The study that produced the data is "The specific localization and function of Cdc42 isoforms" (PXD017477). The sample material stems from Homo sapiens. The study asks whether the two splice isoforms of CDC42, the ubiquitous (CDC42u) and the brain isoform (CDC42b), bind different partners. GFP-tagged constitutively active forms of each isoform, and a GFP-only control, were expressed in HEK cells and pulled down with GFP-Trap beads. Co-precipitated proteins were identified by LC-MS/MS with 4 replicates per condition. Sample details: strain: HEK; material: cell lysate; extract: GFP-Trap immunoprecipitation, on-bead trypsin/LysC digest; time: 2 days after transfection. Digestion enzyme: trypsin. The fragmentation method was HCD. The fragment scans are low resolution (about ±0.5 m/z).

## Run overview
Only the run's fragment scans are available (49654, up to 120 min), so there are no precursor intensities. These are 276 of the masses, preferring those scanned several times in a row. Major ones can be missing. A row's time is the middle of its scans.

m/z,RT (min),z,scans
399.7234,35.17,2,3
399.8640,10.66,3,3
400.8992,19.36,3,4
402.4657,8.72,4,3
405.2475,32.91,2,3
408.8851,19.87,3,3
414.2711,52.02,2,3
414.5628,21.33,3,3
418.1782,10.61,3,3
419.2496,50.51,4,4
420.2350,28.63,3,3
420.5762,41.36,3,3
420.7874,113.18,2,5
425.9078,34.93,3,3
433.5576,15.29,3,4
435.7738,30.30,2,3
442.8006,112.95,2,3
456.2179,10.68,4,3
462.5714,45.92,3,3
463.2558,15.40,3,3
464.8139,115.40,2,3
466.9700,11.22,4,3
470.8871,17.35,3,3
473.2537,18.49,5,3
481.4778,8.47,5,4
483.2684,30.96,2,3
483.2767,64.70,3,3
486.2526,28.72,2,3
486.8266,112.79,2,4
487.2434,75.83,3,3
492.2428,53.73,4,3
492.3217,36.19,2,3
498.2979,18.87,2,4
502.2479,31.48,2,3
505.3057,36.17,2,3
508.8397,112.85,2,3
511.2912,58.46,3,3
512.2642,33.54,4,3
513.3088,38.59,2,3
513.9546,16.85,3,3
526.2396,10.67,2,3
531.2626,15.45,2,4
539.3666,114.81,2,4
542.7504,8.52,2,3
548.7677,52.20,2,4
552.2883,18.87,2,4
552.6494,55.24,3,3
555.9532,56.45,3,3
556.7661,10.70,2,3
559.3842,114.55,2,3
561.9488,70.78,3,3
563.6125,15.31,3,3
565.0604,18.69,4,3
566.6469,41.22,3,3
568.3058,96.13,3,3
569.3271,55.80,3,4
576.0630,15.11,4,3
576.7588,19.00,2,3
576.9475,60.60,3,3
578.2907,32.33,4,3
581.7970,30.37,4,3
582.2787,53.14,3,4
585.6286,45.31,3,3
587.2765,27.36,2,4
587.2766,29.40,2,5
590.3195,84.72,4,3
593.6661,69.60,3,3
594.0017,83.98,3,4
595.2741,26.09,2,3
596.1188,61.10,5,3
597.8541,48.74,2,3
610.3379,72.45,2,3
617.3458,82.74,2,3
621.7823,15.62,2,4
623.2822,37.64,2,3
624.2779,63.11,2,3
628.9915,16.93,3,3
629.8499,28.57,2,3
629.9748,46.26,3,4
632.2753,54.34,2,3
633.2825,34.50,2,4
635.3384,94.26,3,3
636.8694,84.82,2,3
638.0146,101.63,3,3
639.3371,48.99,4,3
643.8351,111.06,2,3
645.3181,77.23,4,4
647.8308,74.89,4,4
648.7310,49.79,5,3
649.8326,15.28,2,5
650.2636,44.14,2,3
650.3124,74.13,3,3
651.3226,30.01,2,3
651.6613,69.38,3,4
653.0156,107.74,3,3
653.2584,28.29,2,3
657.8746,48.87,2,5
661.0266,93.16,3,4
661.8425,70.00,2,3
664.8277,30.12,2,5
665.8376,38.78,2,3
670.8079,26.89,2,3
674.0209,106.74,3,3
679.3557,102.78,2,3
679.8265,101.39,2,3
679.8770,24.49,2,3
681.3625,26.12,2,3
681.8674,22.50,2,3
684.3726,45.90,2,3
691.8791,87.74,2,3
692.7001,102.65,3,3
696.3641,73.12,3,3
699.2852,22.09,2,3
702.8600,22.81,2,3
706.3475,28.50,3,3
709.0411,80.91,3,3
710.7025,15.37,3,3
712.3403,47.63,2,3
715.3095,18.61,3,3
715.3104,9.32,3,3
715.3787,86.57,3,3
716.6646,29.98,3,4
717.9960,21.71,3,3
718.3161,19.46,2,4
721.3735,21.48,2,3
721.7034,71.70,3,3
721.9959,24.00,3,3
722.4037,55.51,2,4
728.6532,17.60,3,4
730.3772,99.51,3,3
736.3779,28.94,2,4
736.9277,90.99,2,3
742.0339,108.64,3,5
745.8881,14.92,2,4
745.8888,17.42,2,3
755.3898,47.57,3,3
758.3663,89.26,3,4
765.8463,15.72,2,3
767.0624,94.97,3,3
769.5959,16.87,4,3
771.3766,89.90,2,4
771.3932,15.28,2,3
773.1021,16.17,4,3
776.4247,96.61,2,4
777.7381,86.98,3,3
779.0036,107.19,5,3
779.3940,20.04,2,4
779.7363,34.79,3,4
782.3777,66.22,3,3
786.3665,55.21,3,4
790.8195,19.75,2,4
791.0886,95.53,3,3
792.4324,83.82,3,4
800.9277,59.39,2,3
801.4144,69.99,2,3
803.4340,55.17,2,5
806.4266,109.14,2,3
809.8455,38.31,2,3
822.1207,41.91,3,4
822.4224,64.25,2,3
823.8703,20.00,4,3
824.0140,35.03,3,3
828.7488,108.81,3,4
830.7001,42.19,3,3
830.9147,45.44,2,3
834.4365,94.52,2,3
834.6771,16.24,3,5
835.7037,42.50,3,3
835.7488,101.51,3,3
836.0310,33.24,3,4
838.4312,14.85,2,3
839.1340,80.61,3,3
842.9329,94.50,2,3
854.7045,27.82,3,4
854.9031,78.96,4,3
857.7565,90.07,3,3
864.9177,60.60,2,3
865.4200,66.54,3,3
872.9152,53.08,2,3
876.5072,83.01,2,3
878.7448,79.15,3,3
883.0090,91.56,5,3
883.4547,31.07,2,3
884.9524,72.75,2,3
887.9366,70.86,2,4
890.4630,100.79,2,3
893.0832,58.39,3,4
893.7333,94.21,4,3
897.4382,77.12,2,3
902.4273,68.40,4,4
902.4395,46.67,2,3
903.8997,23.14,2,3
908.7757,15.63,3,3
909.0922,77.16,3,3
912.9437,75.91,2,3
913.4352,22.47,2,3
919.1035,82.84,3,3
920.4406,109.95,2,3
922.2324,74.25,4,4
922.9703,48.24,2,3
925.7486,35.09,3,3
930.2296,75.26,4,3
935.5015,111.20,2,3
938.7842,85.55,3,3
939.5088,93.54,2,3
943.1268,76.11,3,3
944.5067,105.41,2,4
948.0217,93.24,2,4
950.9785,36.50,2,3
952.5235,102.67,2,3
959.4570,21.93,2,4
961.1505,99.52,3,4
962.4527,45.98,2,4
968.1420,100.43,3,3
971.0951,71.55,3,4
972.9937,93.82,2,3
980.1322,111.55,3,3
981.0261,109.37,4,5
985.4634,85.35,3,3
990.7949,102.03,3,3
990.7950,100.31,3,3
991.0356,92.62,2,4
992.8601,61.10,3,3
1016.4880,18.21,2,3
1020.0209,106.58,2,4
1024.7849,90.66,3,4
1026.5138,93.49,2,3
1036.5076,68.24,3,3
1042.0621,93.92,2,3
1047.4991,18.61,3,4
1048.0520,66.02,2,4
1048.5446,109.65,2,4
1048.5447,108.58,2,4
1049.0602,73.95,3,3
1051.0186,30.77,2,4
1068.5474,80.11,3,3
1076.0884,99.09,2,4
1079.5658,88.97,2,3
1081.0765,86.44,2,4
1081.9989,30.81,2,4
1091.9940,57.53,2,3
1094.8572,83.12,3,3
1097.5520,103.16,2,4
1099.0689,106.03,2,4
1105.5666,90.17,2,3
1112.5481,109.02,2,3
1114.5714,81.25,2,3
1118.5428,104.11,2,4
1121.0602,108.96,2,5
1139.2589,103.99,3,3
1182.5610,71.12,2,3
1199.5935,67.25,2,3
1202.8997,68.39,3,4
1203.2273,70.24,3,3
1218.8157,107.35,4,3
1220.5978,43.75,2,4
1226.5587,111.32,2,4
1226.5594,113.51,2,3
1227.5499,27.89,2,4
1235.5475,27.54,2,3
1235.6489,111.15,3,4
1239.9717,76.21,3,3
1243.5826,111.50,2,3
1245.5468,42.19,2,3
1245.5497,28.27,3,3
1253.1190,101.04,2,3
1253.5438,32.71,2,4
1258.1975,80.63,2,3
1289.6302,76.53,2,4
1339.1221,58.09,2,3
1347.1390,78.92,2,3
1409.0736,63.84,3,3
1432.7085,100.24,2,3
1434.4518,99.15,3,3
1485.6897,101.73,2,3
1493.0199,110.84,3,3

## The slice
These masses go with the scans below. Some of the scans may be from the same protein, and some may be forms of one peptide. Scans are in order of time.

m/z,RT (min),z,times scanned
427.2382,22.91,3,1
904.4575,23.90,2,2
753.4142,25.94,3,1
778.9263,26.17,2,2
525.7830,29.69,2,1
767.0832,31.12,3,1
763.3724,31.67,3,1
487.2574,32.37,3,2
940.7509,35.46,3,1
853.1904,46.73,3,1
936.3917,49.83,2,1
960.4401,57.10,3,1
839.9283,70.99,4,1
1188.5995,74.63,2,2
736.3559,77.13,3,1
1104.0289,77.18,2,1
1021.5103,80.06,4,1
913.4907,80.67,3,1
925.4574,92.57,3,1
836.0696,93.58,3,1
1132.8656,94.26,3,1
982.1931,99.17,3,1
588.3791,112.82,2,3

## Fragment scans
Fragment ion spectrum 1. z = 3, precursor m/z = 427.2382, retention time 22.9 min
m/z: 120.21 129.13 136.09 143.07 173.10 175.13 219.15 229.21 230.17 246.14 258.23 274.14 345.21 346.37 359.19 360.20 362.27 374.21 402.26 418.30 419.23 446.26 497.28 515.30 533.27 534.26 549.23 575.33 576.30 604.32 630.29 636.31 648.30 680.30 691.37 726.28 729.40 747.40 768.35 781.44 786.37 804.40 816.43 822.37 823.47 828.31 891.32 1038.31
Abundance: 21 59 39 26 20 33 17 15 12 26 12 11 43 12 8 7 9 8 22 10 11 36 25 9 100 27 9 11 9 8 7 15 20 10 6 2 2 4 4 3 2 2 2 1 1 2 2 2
Potential peptides:
1) TKFVDGVSTVAR 0.99
Marked peaks: 175.13 is y1; 246.14 is y2; 345.21 is y3; 173.10 is y3(2+); 446.26 is y4; 533.27 is y5; 804.40 is y8; 648.30 is b6; 747.40 is b7; 374.21 is b7(2+); 229.21 is y2-NH3; 515.30 is y5-H2O; 786.37 is y8-H2O; 359.19 is b3-H2O; 630.29 is b6-H2O; 729.40 is b7-H2O; 816.43 is b8-H2O; 120.21 is imm. F; 534.26 is y5 iso1

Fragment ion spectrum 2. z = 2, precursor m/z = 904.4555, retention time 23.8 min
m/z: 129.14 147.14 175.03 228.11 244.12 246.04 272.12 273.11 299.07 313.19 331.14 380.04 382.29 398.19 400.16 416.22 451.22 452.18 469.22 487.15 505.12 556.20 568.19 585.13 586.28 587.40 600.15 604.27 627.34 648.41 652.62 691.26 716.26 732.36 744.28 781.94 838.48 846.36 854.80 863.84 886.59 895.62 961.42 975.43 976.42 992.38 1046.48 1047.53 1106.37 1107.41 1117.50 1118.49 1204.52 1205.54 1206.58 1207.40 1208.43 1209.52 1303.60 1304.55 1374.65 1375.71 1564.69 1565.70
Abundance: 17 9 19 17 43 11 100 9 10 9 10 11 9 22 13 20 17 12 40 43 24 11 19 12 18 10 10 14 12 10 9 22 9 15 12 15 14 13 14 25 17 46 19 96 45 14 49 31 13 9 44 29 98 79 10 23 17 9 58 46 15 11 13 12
Potential peptides:
1) SSASTAVSAAPTEKEFPK 0.99
Marked peaks: 244.12 is y2; 648.41 is y5; 975.43 is y8; 1046.48 is y9; 1117.50 is y10; 1204.52 is y11; 1303.60 is y12; 1374.65 is y13; 781.94 is y15(2+); 175.03 is b2; 246.04 is b3; 505.12 is b6; 604.27 is b7; 691.26 is b8; 1564.69 is b16; 228.11 is b3-H2O; 416.22 is b5-H2O; 487.15 is b6-H2O; 586.28 is b7-H2O; 744.28 is b9-H2O; 147.14 is y1 or a2; 895.62 is p-H2O(2+); 976.42 is y8 iso1; 1047.53 is y9 iso1; 1118.49 is y10 iso1; 1205.54 is y11 iso1; 1304.55 is y12 iso1; 1375.71 is y13 iso1; 1565.70 is b16 iso1

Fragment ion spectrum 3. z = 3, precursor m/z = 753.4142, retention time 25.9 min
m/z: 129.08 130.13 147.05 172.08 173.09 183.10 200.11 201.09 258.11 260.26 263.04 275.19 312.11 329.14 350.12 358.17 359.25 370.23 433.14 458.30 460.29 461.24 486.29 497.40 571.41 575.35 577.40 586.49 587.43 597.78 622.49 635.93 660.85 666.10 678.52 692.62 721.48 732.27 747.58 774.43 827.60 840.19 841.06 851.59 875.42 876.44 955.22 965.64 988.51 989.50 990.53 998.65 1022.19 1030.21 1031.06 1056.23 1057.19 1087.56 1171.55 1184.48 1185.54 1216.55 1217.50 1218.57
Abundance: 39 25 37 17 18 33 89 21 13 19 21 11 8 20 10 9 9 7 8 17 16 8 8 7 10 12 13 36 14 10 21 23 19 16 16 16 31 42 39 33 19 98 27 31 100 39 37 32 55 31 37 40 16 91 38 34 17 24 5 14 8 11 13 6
Potential peptides:
1) AQEEVTKQKEVITAQDTVIK 0.99
Marked peaks: 147.05 is y1; 260.26 is y2; 359.25 is y3; 460.29 is y4; 575.35 is y5; 774.43 is y7; 875.42 is y8; 988.51 is y9; 1087.56 is y10; 1216.55 is y11; 851.59 is y15(2+); 965.64 is y17(2+); 1030.21 is y18(2+); 200.11 is b2; 329.14 is b3; 1171.55 is b10; 586.49 is b10(2+); 635.93 is b11(2+); 692.62 is b12(2+); 129.08 is y1-H2O; 312.11 is b3-NH3; 577.40 is b10-H2O(2+); 172.08 is a2; 747.58 is p-H2O(3+); 876.44 is y8 iso1; 989.50 is y9 iso1

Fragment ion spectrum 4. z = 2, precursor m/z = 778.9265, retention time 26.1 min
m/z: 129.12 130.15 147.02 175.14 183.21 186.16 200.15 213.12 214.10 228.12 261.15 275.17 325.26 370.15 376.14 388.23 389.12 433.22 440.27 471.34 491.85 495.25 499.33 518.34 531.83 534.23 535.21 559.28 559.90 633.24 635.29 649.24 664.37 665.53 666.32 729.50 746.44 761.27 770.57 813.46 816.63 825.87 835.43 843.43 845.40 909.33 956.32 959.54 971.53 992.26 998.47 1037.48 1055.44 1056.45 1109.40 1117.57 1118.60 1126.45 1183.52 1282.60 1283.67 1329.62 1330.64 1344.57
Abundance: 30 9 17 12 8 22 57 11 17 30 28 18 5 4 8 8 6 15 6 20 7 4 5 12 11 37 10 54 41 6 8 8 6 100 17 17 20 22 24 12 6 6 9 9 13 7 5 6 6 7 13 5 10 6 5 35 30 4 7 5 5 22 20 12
Potential peptides:
1) NLPDPGKAQDFVKK 0.99
Marked peaks: 147.02 is y1; 275.17 is y2; 835.43 is y7; 1117.57 is y10; 559.28 is y10(2+); 1329.62 is y12; 665.53 is y12(2+); 228.12 is b2; 325.26 is b3; 440.27 is b4; 1183.52 is b11; 1282.60 is b12; 129.12 is y1-H2O; 746.44 is y6-H2O; 200.15 is a2; 1118.60 is y10 iso1; 1283.67 is b12 iso1; 1330.64 is y12 iso1

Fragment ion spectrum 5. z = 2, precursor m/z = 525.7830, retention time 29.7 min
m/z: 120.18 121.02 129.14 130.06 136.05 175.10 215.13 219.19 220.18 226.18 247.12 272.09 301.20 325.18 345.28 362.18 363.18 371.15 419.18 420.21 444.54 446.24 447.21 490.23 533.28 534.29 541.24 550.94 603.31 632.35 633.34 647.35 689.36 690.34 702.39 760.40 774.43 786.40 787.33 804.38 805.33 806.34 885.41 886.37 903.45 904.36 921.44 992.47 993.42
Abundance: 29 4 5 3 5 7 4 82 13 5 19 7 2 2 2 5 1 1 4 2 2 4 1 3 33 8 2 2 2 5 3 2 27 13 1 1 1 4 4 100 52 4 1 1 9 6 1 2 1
Against scan 1, the neutral mass is about 229.14 Da lighter. Shared peaks include that scan's y1, y4, y5 and y8. Shifted by that mass: that scan's b6 to 419.18 (b4 here).
Potential peptides:
1) FVDGVSTVAR 0.99
Marked peaks: 175.10 is y1; 446.24 is y4; 533.28 is y5; 632.35 is y6; 689.36 is y7; 804.38 is y8; 903.45 is y9; 247.12 is b2; 362.18 is b3; 419.18 is b4; 786.40 is y8-H2O; 219.19 is a2; 490.23 is a5; 363.18 is b3 iso1; 420.21 is b4 iso1; 447.21 is y4 iso1; 534.29 is y5 iso1; 690.34 is y7 iso1; 904.36 is y9 iso1

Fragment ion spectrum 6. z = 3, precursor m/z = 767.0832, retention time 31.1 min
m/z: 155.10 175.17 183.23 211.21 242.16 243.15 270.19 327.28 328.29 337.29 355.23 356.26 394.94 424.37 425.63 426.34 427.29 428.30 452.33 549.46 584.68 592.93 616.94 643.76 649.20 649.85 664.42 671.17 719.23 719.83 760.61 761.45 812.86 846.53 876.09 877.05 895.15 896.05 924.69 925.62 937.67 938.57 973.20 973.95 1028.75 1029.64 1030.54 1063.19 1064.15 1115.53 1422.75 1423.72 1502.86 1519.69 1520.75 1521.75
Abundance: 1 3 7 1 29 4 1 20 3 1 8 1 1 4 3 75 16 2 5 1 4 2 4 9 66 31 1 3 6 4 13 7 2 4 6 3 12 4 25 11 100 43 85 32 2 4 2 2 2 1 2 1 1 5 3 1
Potential peptides:
1) SGPLPPPPSERPPPPVRDPPGR 0.90
Marked peaks: 175.17 is y1; 426.34 is y4; 671.17 is y12(2+); 876.09 is y16(2+); 924.69 is y17(2+); 616.94 is y17(3+); 973.20 is y18(2+); 649.20 is y18(3+); 1029.64 is y19(2+); 719.23 is y20(3+); 242.16 is b3; 355.23 is b4; 452.33 is b5; 937.67 is b18(2+); 1063.19 is b21(2+); 327.28 is a4; 424.37 is a5; 356.26 is b4 iso1; 427.29 is y4 iso1

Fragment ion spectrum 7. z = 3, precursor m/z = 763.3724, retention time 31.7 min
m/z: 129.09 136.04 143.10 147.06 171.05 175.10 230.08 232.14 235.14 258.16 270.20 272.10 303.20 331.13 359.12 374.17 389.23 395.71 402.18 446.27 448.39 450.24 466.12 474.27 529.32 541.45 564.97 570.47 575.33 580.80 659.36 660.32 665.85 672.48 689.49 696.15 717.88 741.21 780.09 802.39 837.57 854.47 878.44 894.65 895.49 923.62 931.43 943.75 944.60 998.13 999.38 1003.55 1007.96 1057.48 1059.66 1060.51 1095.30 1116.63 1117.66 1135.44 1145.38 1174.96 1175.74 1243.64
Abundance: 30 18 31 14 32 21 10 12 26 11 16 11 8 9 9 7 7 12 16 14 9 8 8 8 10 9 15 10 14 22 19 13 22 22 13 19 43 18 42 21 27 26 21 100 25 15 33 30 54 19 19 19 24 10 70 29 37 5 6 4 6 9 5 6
Potential peptides:
1) VACQVNDNTNTAGSPGEVLSRR 0.90
Marked peaks: 175.10 is y1; 331.13 is y2; 529.32 is y10(2+); 564.97 is y11(2+); 780.09 is y15(2+); 837.57 is y16(2+); 894.65 is y17(2+); 943.75 is y18(2+); 1007.96 is y19(2+); 1059.66 is y20(2+); 1095.30 is y21(2+); 171.05 is b2; 402.18 is b4; 580.80 is b11(2+); 143.10 is a2; 374.17 is a4; 672.48 is y13(2+) or y19(3+); 1057.48 is y10 or b21(2+)

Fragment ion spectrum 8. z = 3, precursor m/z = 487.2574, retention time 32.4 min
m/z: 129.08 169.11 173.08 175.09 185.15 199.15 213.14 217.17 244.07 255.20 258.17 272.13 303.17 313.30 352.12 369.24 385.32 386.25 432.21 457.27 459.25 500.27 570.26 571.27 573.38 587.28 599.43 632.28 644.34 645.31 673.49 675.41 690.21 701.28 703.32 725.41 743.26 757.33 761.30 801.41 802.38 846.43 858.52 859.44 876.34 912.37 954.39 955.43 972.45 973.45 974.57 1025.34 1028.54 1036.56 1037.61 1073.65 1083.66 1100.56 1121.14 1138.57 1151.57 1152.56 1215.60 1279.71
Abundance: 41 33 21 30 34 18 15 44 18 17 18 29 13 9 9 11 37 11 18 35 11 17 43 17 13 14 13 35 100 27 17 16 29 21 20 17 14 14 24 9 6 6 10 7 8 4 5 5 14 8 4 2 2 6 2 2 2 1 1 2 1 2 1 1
Potential peptides:
1) IMDKNTLGSDLPR 0.99
Marked peaks: 175.09 is y1; 272.13 is y2; 385.32 is y3; 500.27 is y4; 587.28 is y5; 644.34 is y6; 757.33 is y7; 858.52 is y8; 972.45 is y9; 1100.56 is y10; 1215.60 is y11; 703.32 is b6; 352.12 is b6(2+); 255.20 is y2-NH3; 570.26 is y5-NH3; 955.43 is y9-NH3; 599.43 is y11-H2O(2+); 217.17 is a2; 386.25 is y3 iso1; 571.27 is y5-NH3 iso1; 645.31 is y6 iso1; 859.44 is y8 iso1; 973.45 is y9 iso1

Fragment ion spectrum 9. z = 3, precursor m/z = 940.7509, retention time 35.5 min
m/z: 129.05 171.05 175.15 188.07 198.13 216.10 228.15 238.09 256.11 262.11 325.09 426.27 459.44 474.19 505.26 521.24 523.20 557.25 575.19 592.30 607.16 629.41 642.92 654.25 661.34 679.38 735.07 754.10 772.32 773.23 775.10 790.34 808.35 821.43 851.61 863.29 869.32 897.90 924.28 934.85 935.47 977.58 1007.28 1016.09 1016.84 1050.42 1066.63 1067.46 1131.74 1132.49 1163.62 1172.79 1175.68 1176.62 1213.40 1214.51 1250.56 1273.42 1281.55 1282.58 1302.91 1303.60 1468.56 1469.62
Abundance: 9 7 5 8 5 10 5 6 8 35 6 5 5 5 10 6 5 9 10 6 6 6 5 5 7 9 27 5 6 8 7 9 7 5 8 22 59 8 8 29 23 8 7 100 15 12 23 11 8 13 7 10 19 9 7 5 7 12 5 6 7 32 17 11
Potential peptides:
1) QSPGTSMTPSSGSFPSAYDQQSSKDSR 0.99
Marked peaks: 175.15 is y1; 262.11 is y2; 505.26 is y4; 592.30 is y5; 679.38 is y6; 935.47 is y8; 1050.42 is y9; 642.92 is y11(2+); 1468.56 is y13; 735.07 is y13(2+); 808.35 is y14(2+); 924.28 is y17(2+); 1016.09 is y19(2+); 1066.63 is y20(2+); 1132.49 is y21(2+); 1175.68 is y22(2+); 216.10 is b2; 790.34 is b8; 575.19 is y5-NH3; 198.13 is b2-H2O; 772.32 is b8-H2O; 773.23 is b8-NH3; 188.07 is a2; 869.32 is y25(3+) or b9-H2O; 1469.62 is y13 iso1

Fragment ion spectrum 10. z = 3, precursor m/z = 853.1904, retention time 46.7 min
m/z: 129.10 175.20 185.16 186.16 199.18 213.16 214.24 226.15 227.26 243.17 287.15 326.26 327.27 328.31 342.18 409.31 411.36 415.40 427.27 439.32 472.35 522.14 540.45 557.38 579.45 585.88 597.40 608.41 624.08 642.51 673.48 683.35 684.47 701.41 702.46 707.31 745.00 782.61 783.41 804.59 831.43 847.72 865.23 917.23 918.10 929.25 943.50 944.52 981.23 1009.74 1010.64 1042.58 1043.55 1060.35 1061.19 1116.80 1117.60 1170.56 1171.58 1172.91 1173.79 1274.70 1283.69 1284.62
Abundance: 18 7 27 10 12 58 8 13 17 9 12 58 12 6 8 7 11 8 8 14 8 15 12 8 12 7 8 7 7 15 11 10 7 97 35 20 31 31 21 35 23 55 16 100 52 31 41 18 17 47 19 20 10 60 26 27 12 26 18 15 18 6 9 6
Potential peptides:
1) VLLLTGKPKPAGVLGAVNKPLSATGR 0.99
Marked peaks: 175.20 is y1; 701.41 is y7; 415.40 is y8(2+); 943.50 is y9; 472.35 is y9(2+); 1042.58 is y10; 557.38 is y11(2+); 1170.56 is y12; 585.88 is y12(2+); 1283.69 is y13; 642.51 is y13(2+); 804.59 is y17(2+); 917.23 is y19(2+); 981.23 is y20(2+); 1009.74 is y21(2+); 673.48 is y21(3+); 1060.35 is y22(2+); 707.31 is y22(3+); 1116.80 is y23(2+); 745.00 is y23(3+); 782.61 is y24(3+); 213.16 is b2; 326.26 is b3; 439.32 is b4; 540.45 is b5; 597.40 is b6; 1274.70 is b13; 865.23 is b18(2+); 929.25 is b19(2+); 185.16 is a2; 411.36 is a4; 702.46 is y7 iso1; 944.52 is y9 iso1; 1043.55 is y10 iso1; 1171.58 is y12 iso1; 1284.62 is y13 iso1

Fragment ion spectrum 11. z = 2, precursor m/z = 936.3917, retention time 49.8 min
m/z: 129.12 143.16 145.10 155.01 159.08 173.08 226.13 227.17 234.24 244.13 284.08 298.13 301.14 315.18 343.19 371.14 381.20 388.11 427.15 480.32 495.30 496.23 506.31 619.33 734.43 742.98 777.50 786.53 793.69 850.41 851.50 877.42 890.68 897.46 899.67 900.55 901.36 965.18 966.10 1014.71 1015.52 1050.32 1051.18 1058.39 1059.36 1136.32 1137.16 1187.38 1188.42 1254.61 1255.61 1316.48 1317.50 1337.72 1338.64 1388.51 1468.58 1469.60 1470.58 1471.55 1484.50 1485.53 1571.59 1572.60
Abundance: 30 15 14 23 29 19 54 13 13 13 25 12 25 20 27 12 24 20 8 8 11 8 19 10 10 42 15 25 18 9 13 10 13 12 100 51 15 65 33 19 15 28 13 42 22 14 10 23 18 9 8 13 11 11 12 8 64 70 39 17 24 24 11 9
Potential peptides:
1) WNSPAEEGSSDCEVFSK 0.90
Marked peaks: 234.24 is y2; 381.20 is y3; 480.32 is y4; 1058.39 is y10; 1187.38 is y11; 1316.48 is y12; 1484.50 is y14; 742.98 is y14(2+); 1571.59 is y15; 786.53 is y15(2+); 301.14 is b2; 388.11 is b3; 129.12 is y1-H2O; 284.08 is b2-NH3; 371.14 is b3-NH3; 1059.36 is y10 iso1; 1188.42 is y11 iso1; 1317.50 is y12 iso1; 1485.53 is y14 iso1; 1572.60 is y15 iso1

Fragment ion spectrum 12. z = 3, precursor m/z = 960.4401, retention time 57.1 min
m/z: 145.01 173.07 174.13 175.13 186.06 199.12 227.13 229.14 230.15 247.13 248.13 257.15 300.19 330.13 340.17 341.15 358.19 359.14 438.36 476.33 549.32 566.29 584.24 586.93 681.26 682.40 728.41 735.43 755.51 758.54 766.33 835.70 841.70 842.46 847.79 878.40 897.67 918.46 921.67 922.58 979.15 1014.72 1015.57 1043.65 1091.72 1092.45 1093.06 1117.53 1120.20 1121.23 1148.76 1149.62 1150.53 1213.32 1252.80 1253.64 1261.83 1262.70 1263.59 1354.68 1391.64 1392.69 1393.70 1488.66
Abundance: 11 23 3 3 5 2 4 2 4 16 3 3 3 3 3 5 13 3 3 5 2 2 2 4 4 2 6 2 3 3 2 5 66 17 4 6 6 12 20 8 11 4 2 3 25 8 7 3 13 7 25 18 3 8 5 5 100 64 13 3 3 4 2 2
Potential peptides:
1) TAGQPEGGPGADFGQSCFPAEAGRDTLSR 0.90
Marked peaks: 175.13 is y1; 476.33 is y4; 586.93 is y11(2+); 755.51 is y14(2+); 847.79 is y16(2+); 921.67 is y17(2+); 979.15 is y18(2+); 1014.72 is y19(2+); 1091.72 is y21(2+); 1120.20 is y22(2+); 1148.76 is y23(2+); 1213.32 is y24(2+); 1261.83 is y25(2+); 841.70 is y25(3+); 173.07 is b2; 230.15 is b3; 358.19 is b4; 584.24 is b6; 340.17 is b4-H2O; 341.15 is b4-NH3; 681.26 is b8-NH3; 145.01 is a2; 330.13 is a4; 359.14 is b4 iso1; 682.40 is b8-NH3 iso1

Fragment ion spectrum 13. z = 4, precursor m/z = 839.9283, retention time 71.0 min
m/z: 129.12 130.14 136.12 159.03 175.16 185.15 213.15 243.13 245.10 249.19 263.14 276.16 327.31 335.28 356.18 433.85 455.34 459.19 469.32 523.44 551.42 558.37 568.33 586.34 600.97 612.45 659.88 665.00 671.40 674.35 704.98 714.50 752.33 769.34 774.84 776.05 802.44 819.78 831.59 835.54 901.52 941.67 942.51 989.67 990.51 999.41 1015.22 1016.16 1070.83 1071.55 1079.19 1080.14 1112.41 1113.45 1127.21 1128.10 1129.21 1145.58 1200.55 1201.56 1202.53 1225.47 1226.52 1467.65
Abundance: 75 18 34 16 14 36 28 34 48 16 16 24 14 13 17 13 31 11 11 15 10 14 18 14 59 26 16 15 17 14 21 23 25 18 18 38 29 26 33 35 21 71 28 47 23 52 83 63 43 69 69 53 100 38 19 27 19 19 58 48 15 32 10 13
Potential peptides:
1) ASEPAGGPRREDIVDTMVFKPSDVMLVHFR 0.99
Marked peaks: 175.16 is y1; 459.19 is y3; 558.37 is y4; 671.40 is y5; 802.44 is y6; 901.52 is y7; 1200.55 is y10; 600.97 is y10(2+); 665.00 is y11(2+); 674.35 is y17(3+); 159.03 is b2; 612.45 is b12(2+); 776.05 is b15(2+); 551.42 is b16(3+); 941.67 is b18(2+); 1015.22 is b19(2+); 1079.19 is b20(2+); 752.33 is b21(3+); 835.54 is p-H2O(4+); 1201.56 is y10 iso1

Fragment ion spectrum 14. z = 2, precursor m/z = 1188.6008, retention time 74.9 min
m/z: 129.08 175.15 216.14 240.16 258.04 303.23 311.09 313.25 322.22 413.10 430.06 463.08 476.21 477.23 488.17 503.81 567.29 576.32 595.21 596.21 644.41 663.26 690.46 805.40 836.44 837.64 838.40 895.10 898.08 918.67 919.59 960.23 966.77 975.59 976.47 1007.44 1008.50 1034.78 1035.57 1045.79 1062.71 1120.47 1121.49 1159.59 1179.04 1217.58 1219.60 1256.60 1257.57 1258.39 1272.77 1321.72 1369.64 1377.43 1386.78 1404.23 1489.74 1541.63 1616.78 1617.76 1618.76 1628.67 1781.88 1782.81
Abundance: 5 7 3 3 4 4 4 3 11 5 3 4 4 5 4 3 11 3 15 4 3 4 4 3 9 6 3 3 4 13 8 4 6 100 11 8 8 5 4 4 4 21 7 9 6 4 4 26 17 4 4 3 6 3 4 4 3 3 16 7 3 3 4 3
Potential peptides:
1) FYFHPISDLPPPEPYVQTTK 0.99
Marked peaks: 477.23 is y4; 576.32 is y5; 836.44 is y7; 1159.59 is y10; 1256.60 is y11; 1369.64 is y12; 1781.88 is y16; 311.09 is b2; 595.21 is b4; 805.40 is b6; 1007.44 is b8; 1120.47 is b9; 1217.58 is b10; 129.08 is y1-H2O; 430.06 is a3; 567.29 is a4; 596.21 is b4 iso1; 837.64 is y7 iso1; 1121.49 is b9 iso1; 1257.57 is y11 iso1

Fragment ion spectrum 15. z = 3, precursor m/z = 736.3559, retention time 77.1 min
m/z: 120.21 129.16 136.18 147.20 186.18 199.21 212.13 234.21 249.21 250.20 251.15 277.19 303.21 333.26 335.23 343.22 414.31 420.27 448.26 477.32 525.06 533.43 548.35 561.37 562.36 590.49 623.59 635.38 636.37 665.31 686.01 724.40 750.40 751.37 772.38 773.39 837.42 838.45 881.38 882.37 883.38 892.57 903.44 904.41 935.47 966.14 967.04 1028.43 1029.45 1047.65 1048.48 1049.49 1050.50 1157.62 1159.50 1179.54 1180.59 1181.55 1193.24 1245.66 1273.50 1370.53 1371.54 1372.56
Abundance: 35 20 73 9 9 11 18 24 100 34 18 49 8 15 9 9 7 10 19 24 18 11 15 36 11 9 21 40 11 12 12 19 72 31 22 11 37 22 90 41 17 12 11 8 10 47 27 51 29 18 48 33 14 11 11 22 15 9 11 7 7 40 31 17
Potential peptides:
1) IYFGKDIPNMFMDSAGSVSK 0.99
Marked peaks: 147.20 is y1; 234.21 is y2; 333.26 is y3; 420.27 is y4; 477.32 is y5; 548.35 is y6; 635.38 is y7; 750.40 is y8; 881.38 is y9; 1028.43 is y10; 1159.50 is y11; 1273.50 is y12; 1370.53 is y13; 686.01 is y13(2+); 892.57 is y17(2+); 966.14 is y18(2+); 1047.65 is y19(2+); 277.19 is b2; 724.40 is b6; 837.42 is b7; 1048.48 is b9; 525.06 is b9(2+); 1179.54 is b10; 590.49 is b10(2+); 129.16 is y1-H2O; 249.21 is a2; 120.21 is imm. F; 136.18 is imm. Y; 636.37 is y7 iso1; 751.37 is y8 iso1; 838.45 is b7 iso1; 882.37 is y9 iso1; 1029.45 is y10 iso1; 1049.49 is b9 iso1; 1180.59 is b10 iso1; 1371.54 is y13 iso1

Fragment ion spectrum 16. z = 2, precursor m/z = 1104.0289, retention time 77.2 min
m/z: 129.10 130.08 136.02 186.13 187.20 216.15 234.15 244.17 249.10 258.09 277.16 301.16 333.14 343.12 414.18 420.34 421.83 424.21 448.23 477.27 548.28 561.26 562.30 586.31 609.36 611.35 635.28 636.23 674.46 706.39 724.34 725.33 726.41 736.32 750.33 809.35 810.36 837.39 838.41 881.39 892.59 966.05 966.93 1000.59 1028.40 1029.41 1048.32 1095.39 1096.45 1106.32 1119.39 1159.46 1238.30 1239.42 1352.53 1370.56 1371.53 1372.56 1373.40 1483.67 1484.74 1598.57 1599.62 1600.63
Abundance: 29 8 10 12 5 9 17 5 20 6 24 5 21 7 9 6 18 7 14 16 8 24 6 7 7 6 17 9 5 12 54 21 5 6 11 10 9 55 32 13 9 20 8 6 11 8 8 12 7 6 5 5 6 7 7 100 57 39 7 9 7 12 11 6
The same neutral mass as scan 15, in a different charge state and at about the same time. Recurring here: that scan's y7, y8, y9, y10, y11, y13, y17(2+) and y18(2+).
Potential peptides:
1) IYFGKDIPNMFMDSAGSVSK 0.99
Marked peaks: 234.15 is y2; 333.14 is y3; 420.34 is y4; 477.27 is y5; 548.28 is y6; 635.28 is y7; 750.33 is y8; 881.39 is y9; 1028.40 is y10; 1159.46 is y11; 1370.56 is y13; 1483.67 is y14; 1598.57 is y15; 892.59 is y17(2+); 966.05 is y18(2+); 277.16 is b2; 424.21 is b3; 609.36 is b5; 724.34 is b6; 837.39 is b7; 129.10 is y1-H2O; 216.15 is y2-H2O; 1352.53 is y13-H2O; 706.39 is b6-H2O; 249.10 is a2; 809.35 is a7; 136.02 is imm. Y; 636.23 is y7 iso1; 725.33 is b6 iso1; 838.41 is b7 iso1; 1029.41 is y10 iso1; 1371.53 is y13 iso1; 1484.74 is y14 iso1; 1599.62 is y15 iso1

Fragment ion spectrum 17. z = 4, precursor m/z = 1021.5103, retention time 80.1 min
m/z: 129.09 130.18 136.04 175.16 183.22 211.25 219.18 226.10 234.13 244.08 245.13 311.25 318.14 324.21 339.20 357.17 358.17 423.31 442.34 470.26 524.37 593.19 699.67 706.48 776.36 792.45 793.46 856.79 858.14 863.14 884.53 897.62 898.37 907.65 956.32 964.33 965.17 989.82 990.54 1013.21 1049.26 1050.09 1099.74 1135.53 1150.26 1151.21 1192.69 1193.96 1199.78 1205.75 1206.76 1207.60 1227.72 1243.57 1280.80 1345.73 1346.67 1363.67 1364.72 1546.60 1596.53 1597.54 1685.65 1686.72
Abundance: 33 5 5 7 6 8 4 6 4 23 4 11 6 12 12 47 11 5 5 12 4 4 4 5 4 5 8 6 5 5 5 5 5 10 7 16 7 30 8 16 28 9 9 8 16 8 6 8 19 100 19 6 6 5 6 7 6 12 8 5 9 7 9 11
Potential peptides:
1) ENIIPLLVTSNSDQFLTTPDGDEKDITQDNSELKHR 0.90
Marked peaks: 175.16 is y1; 1227.72 is y10; 792.45 is y13(2+); 1049.26 is y18(2+); 1099.74 is y19(2+); 1150.26 is y20(2+); 1596.53 is y28(2+); 1135.53 is y30(3+); 1205.75 is y32(3+); 244.08 is b2; 357.17 is b3; 470.26 is b4; 793.46 is b7; 423.31 is y3-NH3; 226.10 is b2-H2O; 339.20 is b3-H2O; 776.36 is b7-NH3; 358.17 is b3 iso1

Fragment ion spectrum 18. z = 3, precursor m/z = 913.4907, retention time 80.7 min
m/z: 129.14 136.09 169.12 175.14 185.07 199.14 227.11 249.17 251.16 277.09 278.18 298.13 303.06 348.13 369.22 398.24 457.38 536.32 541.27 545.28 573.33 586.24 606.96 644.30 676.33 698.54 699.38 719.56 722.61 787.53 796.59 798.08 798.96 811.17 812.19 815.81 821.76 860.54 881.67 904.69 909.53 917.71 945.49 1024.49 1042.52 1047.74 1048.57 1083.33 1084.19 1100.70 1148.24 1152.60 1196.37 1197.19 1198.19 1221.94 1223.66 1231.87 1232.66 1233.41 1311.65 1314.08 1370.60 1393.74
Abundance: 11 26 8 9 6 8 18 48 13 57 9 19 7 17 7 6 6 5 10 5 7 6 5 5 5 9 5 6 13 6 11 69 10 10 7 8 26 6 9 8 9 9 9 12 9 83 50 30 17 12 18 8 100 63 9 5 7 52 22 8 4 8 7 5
Potential peptides:
1) IYAPEAPYTSHDKLKDIFLFITR 0.99
Marked peaks: 175.14 is y1; 536.32 is y4; 796.59 is y6; 909.53 is y7; 1024.49 is y8; 1152.60 is y9; 1393.74 is y11; 917.71 is y15(2+); 1047.74 is y17(2+); 1083.33 is y18(2+); 722.61 is y18(3+); 1196.37 is y20(2+); 798.08 is y20(3+); 1231.87 is y21(2+); 277.09 is b2; 348.13 is b3; 606.96 is b11-H2O(2+); 249.17 is a2; 821.76 is y21(3+) or b21(3+); 136.09 is imm. Y

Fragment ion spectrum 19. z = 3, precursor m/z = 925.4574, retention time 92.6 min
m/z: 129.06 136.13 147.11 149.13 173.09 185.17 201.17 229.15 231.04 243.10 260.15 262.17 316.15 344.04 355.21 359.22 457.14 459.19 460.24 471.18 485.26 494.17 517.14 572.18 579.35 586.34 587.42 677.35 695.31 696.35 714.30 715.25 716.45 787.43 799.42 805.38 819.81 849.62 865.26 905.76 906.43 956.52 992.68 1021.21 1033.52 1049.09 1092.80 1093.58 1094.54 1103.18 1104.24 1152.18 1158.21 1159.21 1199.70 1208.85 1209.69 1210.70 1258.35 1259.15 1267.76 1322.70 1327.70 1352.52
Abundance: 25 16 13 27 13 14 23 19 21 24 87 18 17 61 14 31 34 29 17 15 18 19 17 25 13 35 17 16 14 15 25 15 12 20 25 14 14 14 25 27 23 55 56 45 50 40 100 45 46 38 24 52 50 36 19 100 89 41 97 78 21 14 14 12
Potential peptides:
1) MQVTMSLSSLVGTSQNFNEEFLRR 0.90
Marked peaks: 1352.52 is y10; 799.42 is y13(2+); 905.76 is y15(2+); 992.68 is y17(2+); 1049.09 is y18(2+); 1158.21 is y20(2+); 1208.85 is y21(2+); 1258.35 is y22(2+); 260.15 is b2; 359.22 is b3; 906.43 is b17(2+); 1199.70 is y21-H2O(2+); 243.10 is b2-NH3; 1092.80 is y19(2+) or b20(2+)

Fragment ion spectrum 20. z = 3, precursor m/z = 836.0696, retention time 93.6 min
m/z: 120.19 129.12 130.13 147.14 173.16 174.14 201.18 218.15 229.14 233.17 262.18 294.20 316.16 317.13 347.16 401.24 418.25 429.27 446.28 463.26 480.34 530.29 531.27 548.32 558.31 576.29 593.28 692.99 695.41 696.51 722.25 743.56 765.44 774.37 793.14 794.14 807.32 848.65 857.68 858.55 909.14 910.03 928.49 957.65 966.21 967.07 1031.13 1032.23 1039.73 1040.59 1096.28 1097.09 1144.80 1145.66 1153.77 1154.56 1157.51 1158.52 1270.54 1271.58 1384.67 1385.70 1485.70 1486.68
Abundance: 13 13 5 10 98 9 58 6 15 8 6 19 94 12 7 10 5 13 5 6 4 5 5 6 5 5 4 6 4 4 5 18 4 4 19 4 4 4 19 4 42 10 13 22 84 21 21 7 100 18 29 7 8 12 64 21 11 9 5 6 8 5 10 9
Potential peptides:
1) SLDLFNCEVTNLNDYRESVFK 0.90
Marked peaks: 147.14 is y1; 294.20 is y2; 480.34 is y4; 765.44 is y6; 928.49 is y7; 1157.51 is y9; 1270.54 is y10; 1384.67 is y11; 692.99 is y11(2+); 1485.70 is y12; 743.56 is y12(2+); 793.14 is y13(2+); 857.68 is y14(2+); 909.14 is y15(2+); 966.21 is y16(2+); 1039.73 is y17(2+); 1096.28 is y18(2+); 1153.77 is y19(2+); 201.18 is b2; 316.16 is b3; 429.27 is b4; 576.29 is b5; 129.12 is y1-H2O; 463.26 is y4-NH3; 558.31 is b5-H2O; 173.16 is a2; 401.24 is a4; 548.32 is a5; 120.19 is imm. F; 1158.52 is y9 iso1; 1385.70 is y11 iso1; 1486.68 is y12 iso1

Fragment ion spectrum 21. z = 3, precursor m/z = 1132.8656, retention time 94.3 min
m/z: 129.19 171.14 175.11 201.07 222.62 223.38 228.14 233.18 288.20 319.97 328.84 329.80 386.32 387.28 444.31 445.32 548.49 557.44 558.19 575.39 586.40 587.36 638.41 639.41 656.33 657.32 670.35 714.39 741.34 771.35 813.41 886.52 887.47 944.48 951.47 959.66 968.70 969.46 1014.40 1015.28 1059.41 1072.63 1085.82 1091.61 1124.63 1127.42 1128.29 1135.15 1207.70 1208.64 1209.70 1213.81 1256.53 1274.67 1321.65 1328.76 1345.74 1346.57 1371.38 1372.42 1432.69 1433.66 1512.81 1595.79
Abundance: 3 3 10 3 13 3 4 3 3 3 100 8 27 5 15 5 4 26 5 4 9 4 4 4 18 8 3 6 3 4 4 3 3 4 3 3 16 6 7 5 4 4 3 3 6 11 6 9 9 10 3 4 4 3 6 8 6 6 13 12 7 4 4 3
Potential peptides:
1) AVGEPM[+15.9949]RPLAEECCQLGLGLCD[-18.0106]QVDDPDLRR 0.15
2) AVGEPM[+15.9949]RPLAE[-18.0106]ECCQLGLGLCDQVDDPDLRR 0.10
3) AVGE[-18.0106]PM[+15.9949]RPLAEECCQLGLGLCDQVDDPDLRR 0.10
The site of the modification is ambiguous.
Marked peaks, taking the likeliest candidate: 175.11 is y1; 444.31 is y3; 222.62 is y3(2+); 656.33 is y5; 328.84 is y5(2+); 771.35 is y6; 386.32 is y6(2+); 886.52 is y7; 557.44 is y9(2+); 171.14 is b2; 228.14 is b3; 1371.38 is b26(2+); 638.41 is y5-H2O; 445.32 is y3 iso1

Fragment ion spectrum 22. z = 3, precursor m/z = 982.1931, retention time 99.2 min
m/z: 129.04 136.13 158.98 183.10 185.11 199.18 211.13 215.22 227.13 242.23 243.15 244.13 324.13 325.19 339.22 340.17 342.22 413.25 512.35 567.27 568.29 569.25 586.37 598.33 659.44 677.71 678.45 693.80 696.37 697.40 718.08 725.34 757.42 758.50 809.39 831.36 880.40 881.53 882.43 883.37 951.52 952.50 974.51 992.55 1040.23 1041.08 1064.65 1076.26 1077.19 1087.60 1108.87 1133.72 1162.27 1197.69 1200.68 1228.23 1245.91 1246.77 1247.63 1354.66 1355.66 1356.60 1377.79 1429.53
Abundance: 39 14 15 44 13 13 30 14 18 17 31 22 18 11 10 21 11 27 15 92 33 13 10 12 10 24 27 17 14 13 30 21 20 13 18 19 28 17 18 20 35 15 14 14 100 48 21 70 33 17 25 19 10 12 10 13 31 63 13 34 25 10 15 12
Potential peptides:
1) LEPIPEWPPLASCGVPPFQKPLTSPSR at M+1 0.45
Marked peaks: 757.42 is y7; 1354.66 is y12; 1040.23 is y20(2+); 693.80 is y20(3+); 1197.69 is y22(2+); 1245.91 is y23(2+); 831.36 is y23(3+); 243.15 is b2; 340.17 is b3; 342.22 is y3-NH3; 215.22 is a2; 158.98 is imm. W; 758.50 is y7 iso1; 1355.66 is y12 iso1

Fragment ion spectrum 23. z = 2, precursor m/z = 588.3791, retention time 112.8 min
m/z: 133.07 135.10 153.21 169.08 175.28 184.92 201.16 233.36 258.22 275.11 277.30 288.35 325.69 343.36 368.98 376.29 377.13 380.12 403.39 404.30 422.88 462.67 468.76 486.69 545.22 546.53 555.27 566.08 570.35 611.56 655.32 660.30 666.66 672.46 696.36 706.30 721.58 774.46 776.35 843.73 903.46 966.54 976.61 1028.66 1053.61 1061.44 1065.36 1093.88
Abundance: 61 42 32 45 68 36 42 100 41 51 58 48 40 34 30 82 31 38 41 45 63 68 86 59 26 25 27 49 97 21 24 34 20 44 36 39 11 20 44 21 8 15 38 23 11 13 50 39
Potential peptides: no peptide assigned

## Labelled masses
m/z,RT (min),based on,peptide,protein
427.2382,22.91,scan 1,TKFVDGVSTVAR,SMC2
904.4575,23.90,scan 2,SSASTAVSAAPTEKEFPK,NR3C1
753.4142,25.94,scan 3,AQEEVTKQKEVITAQDTVIK,SMC2
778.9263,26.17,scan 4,NLPDPGKAQDFVKK,PDS5A
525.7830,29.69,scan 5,FVDGVSTVAR,SMC2
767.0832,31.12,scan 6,SGPLPPPPSERPPPPVRDPPGR,WIPF1
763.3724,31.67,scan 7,VACQVNDNTNTAGSPGEVLSRR,TRRAP
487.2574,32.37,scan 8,IMDKNTLGSDLPR,MELK
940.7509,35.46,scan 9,QSPGTSMTPSSGSFPSAYDQQSSKDSR,PHKA1
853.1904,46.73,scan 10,VLLLTGKPKPAGVLGAVNKPLSATGR,PDS5A
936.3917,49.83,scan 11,WNSPAEEGSSDCEVFSK,HSPA4
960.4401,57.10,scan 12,TAGQPEGGPGADFGQSCFPAEAGRDTLSR,USP10
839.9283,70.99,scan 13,ASEPAGGPRREDIVDTMVFKPSDVMLVHFR,ATXN2L
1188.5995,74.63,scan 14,FYFHPISDLPPPEPYVQTTK,WIPF1
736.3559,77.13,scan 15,IYFGKDIPNMFMDSAGSVSK,ERLIN2
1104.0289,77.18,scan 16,IYFGKDIPNMFMDSAGSVSK,ERLIN2
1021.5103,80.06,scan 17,ENIIPLLVTSNSDQFLTTPDGDEKDITQDNSELKHR,TAPT1
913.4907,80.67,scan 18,IYAPEAPYTSHDKLKDIFLFITR,PDS5A
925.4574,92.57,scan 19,MQVTMSLSSLVGTSQNFNEEFLRR,DOCK7
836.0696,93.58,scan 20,SLDLFNCEVTNLNDYRESVFK,ANP32B
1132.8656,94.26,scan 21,AVGEPM[+15.9949]RPLAEECCQLGLGLCD[-18.0106]QVDDPDLRR (only a guess),"IPO4, if the peptide is right"
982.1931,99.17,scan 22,LEPIPEWPPLASCGVPPFQKPLTSPSR at M+1 (only a guess),"DCAF16, if the peptide is right"
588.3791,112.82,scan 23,unknown,-

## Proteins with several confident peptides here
- Scans 1, 3 and 5: 3 peptides of Structural maintenance of chromosomes protein 2 (SMC2, O95347). These scans cover residues 871-890 and 1159-1170 of its 1197 residues.
- Scans 4, 10 and 18: 3 peptides of Sister chromatid cohesion protein PDS5 homolog A (PDS5A, Q29RF7). These scans cover residues 100-122, 545-558 and 1128-1153 of its 1337 residues.
- Scans 6 and 14: 2 peptides of WAS/WASL-interacting protein family member 1 (WIPF1, O43516). These scans cover residues 354-375 and 454-473 of its 503 residues.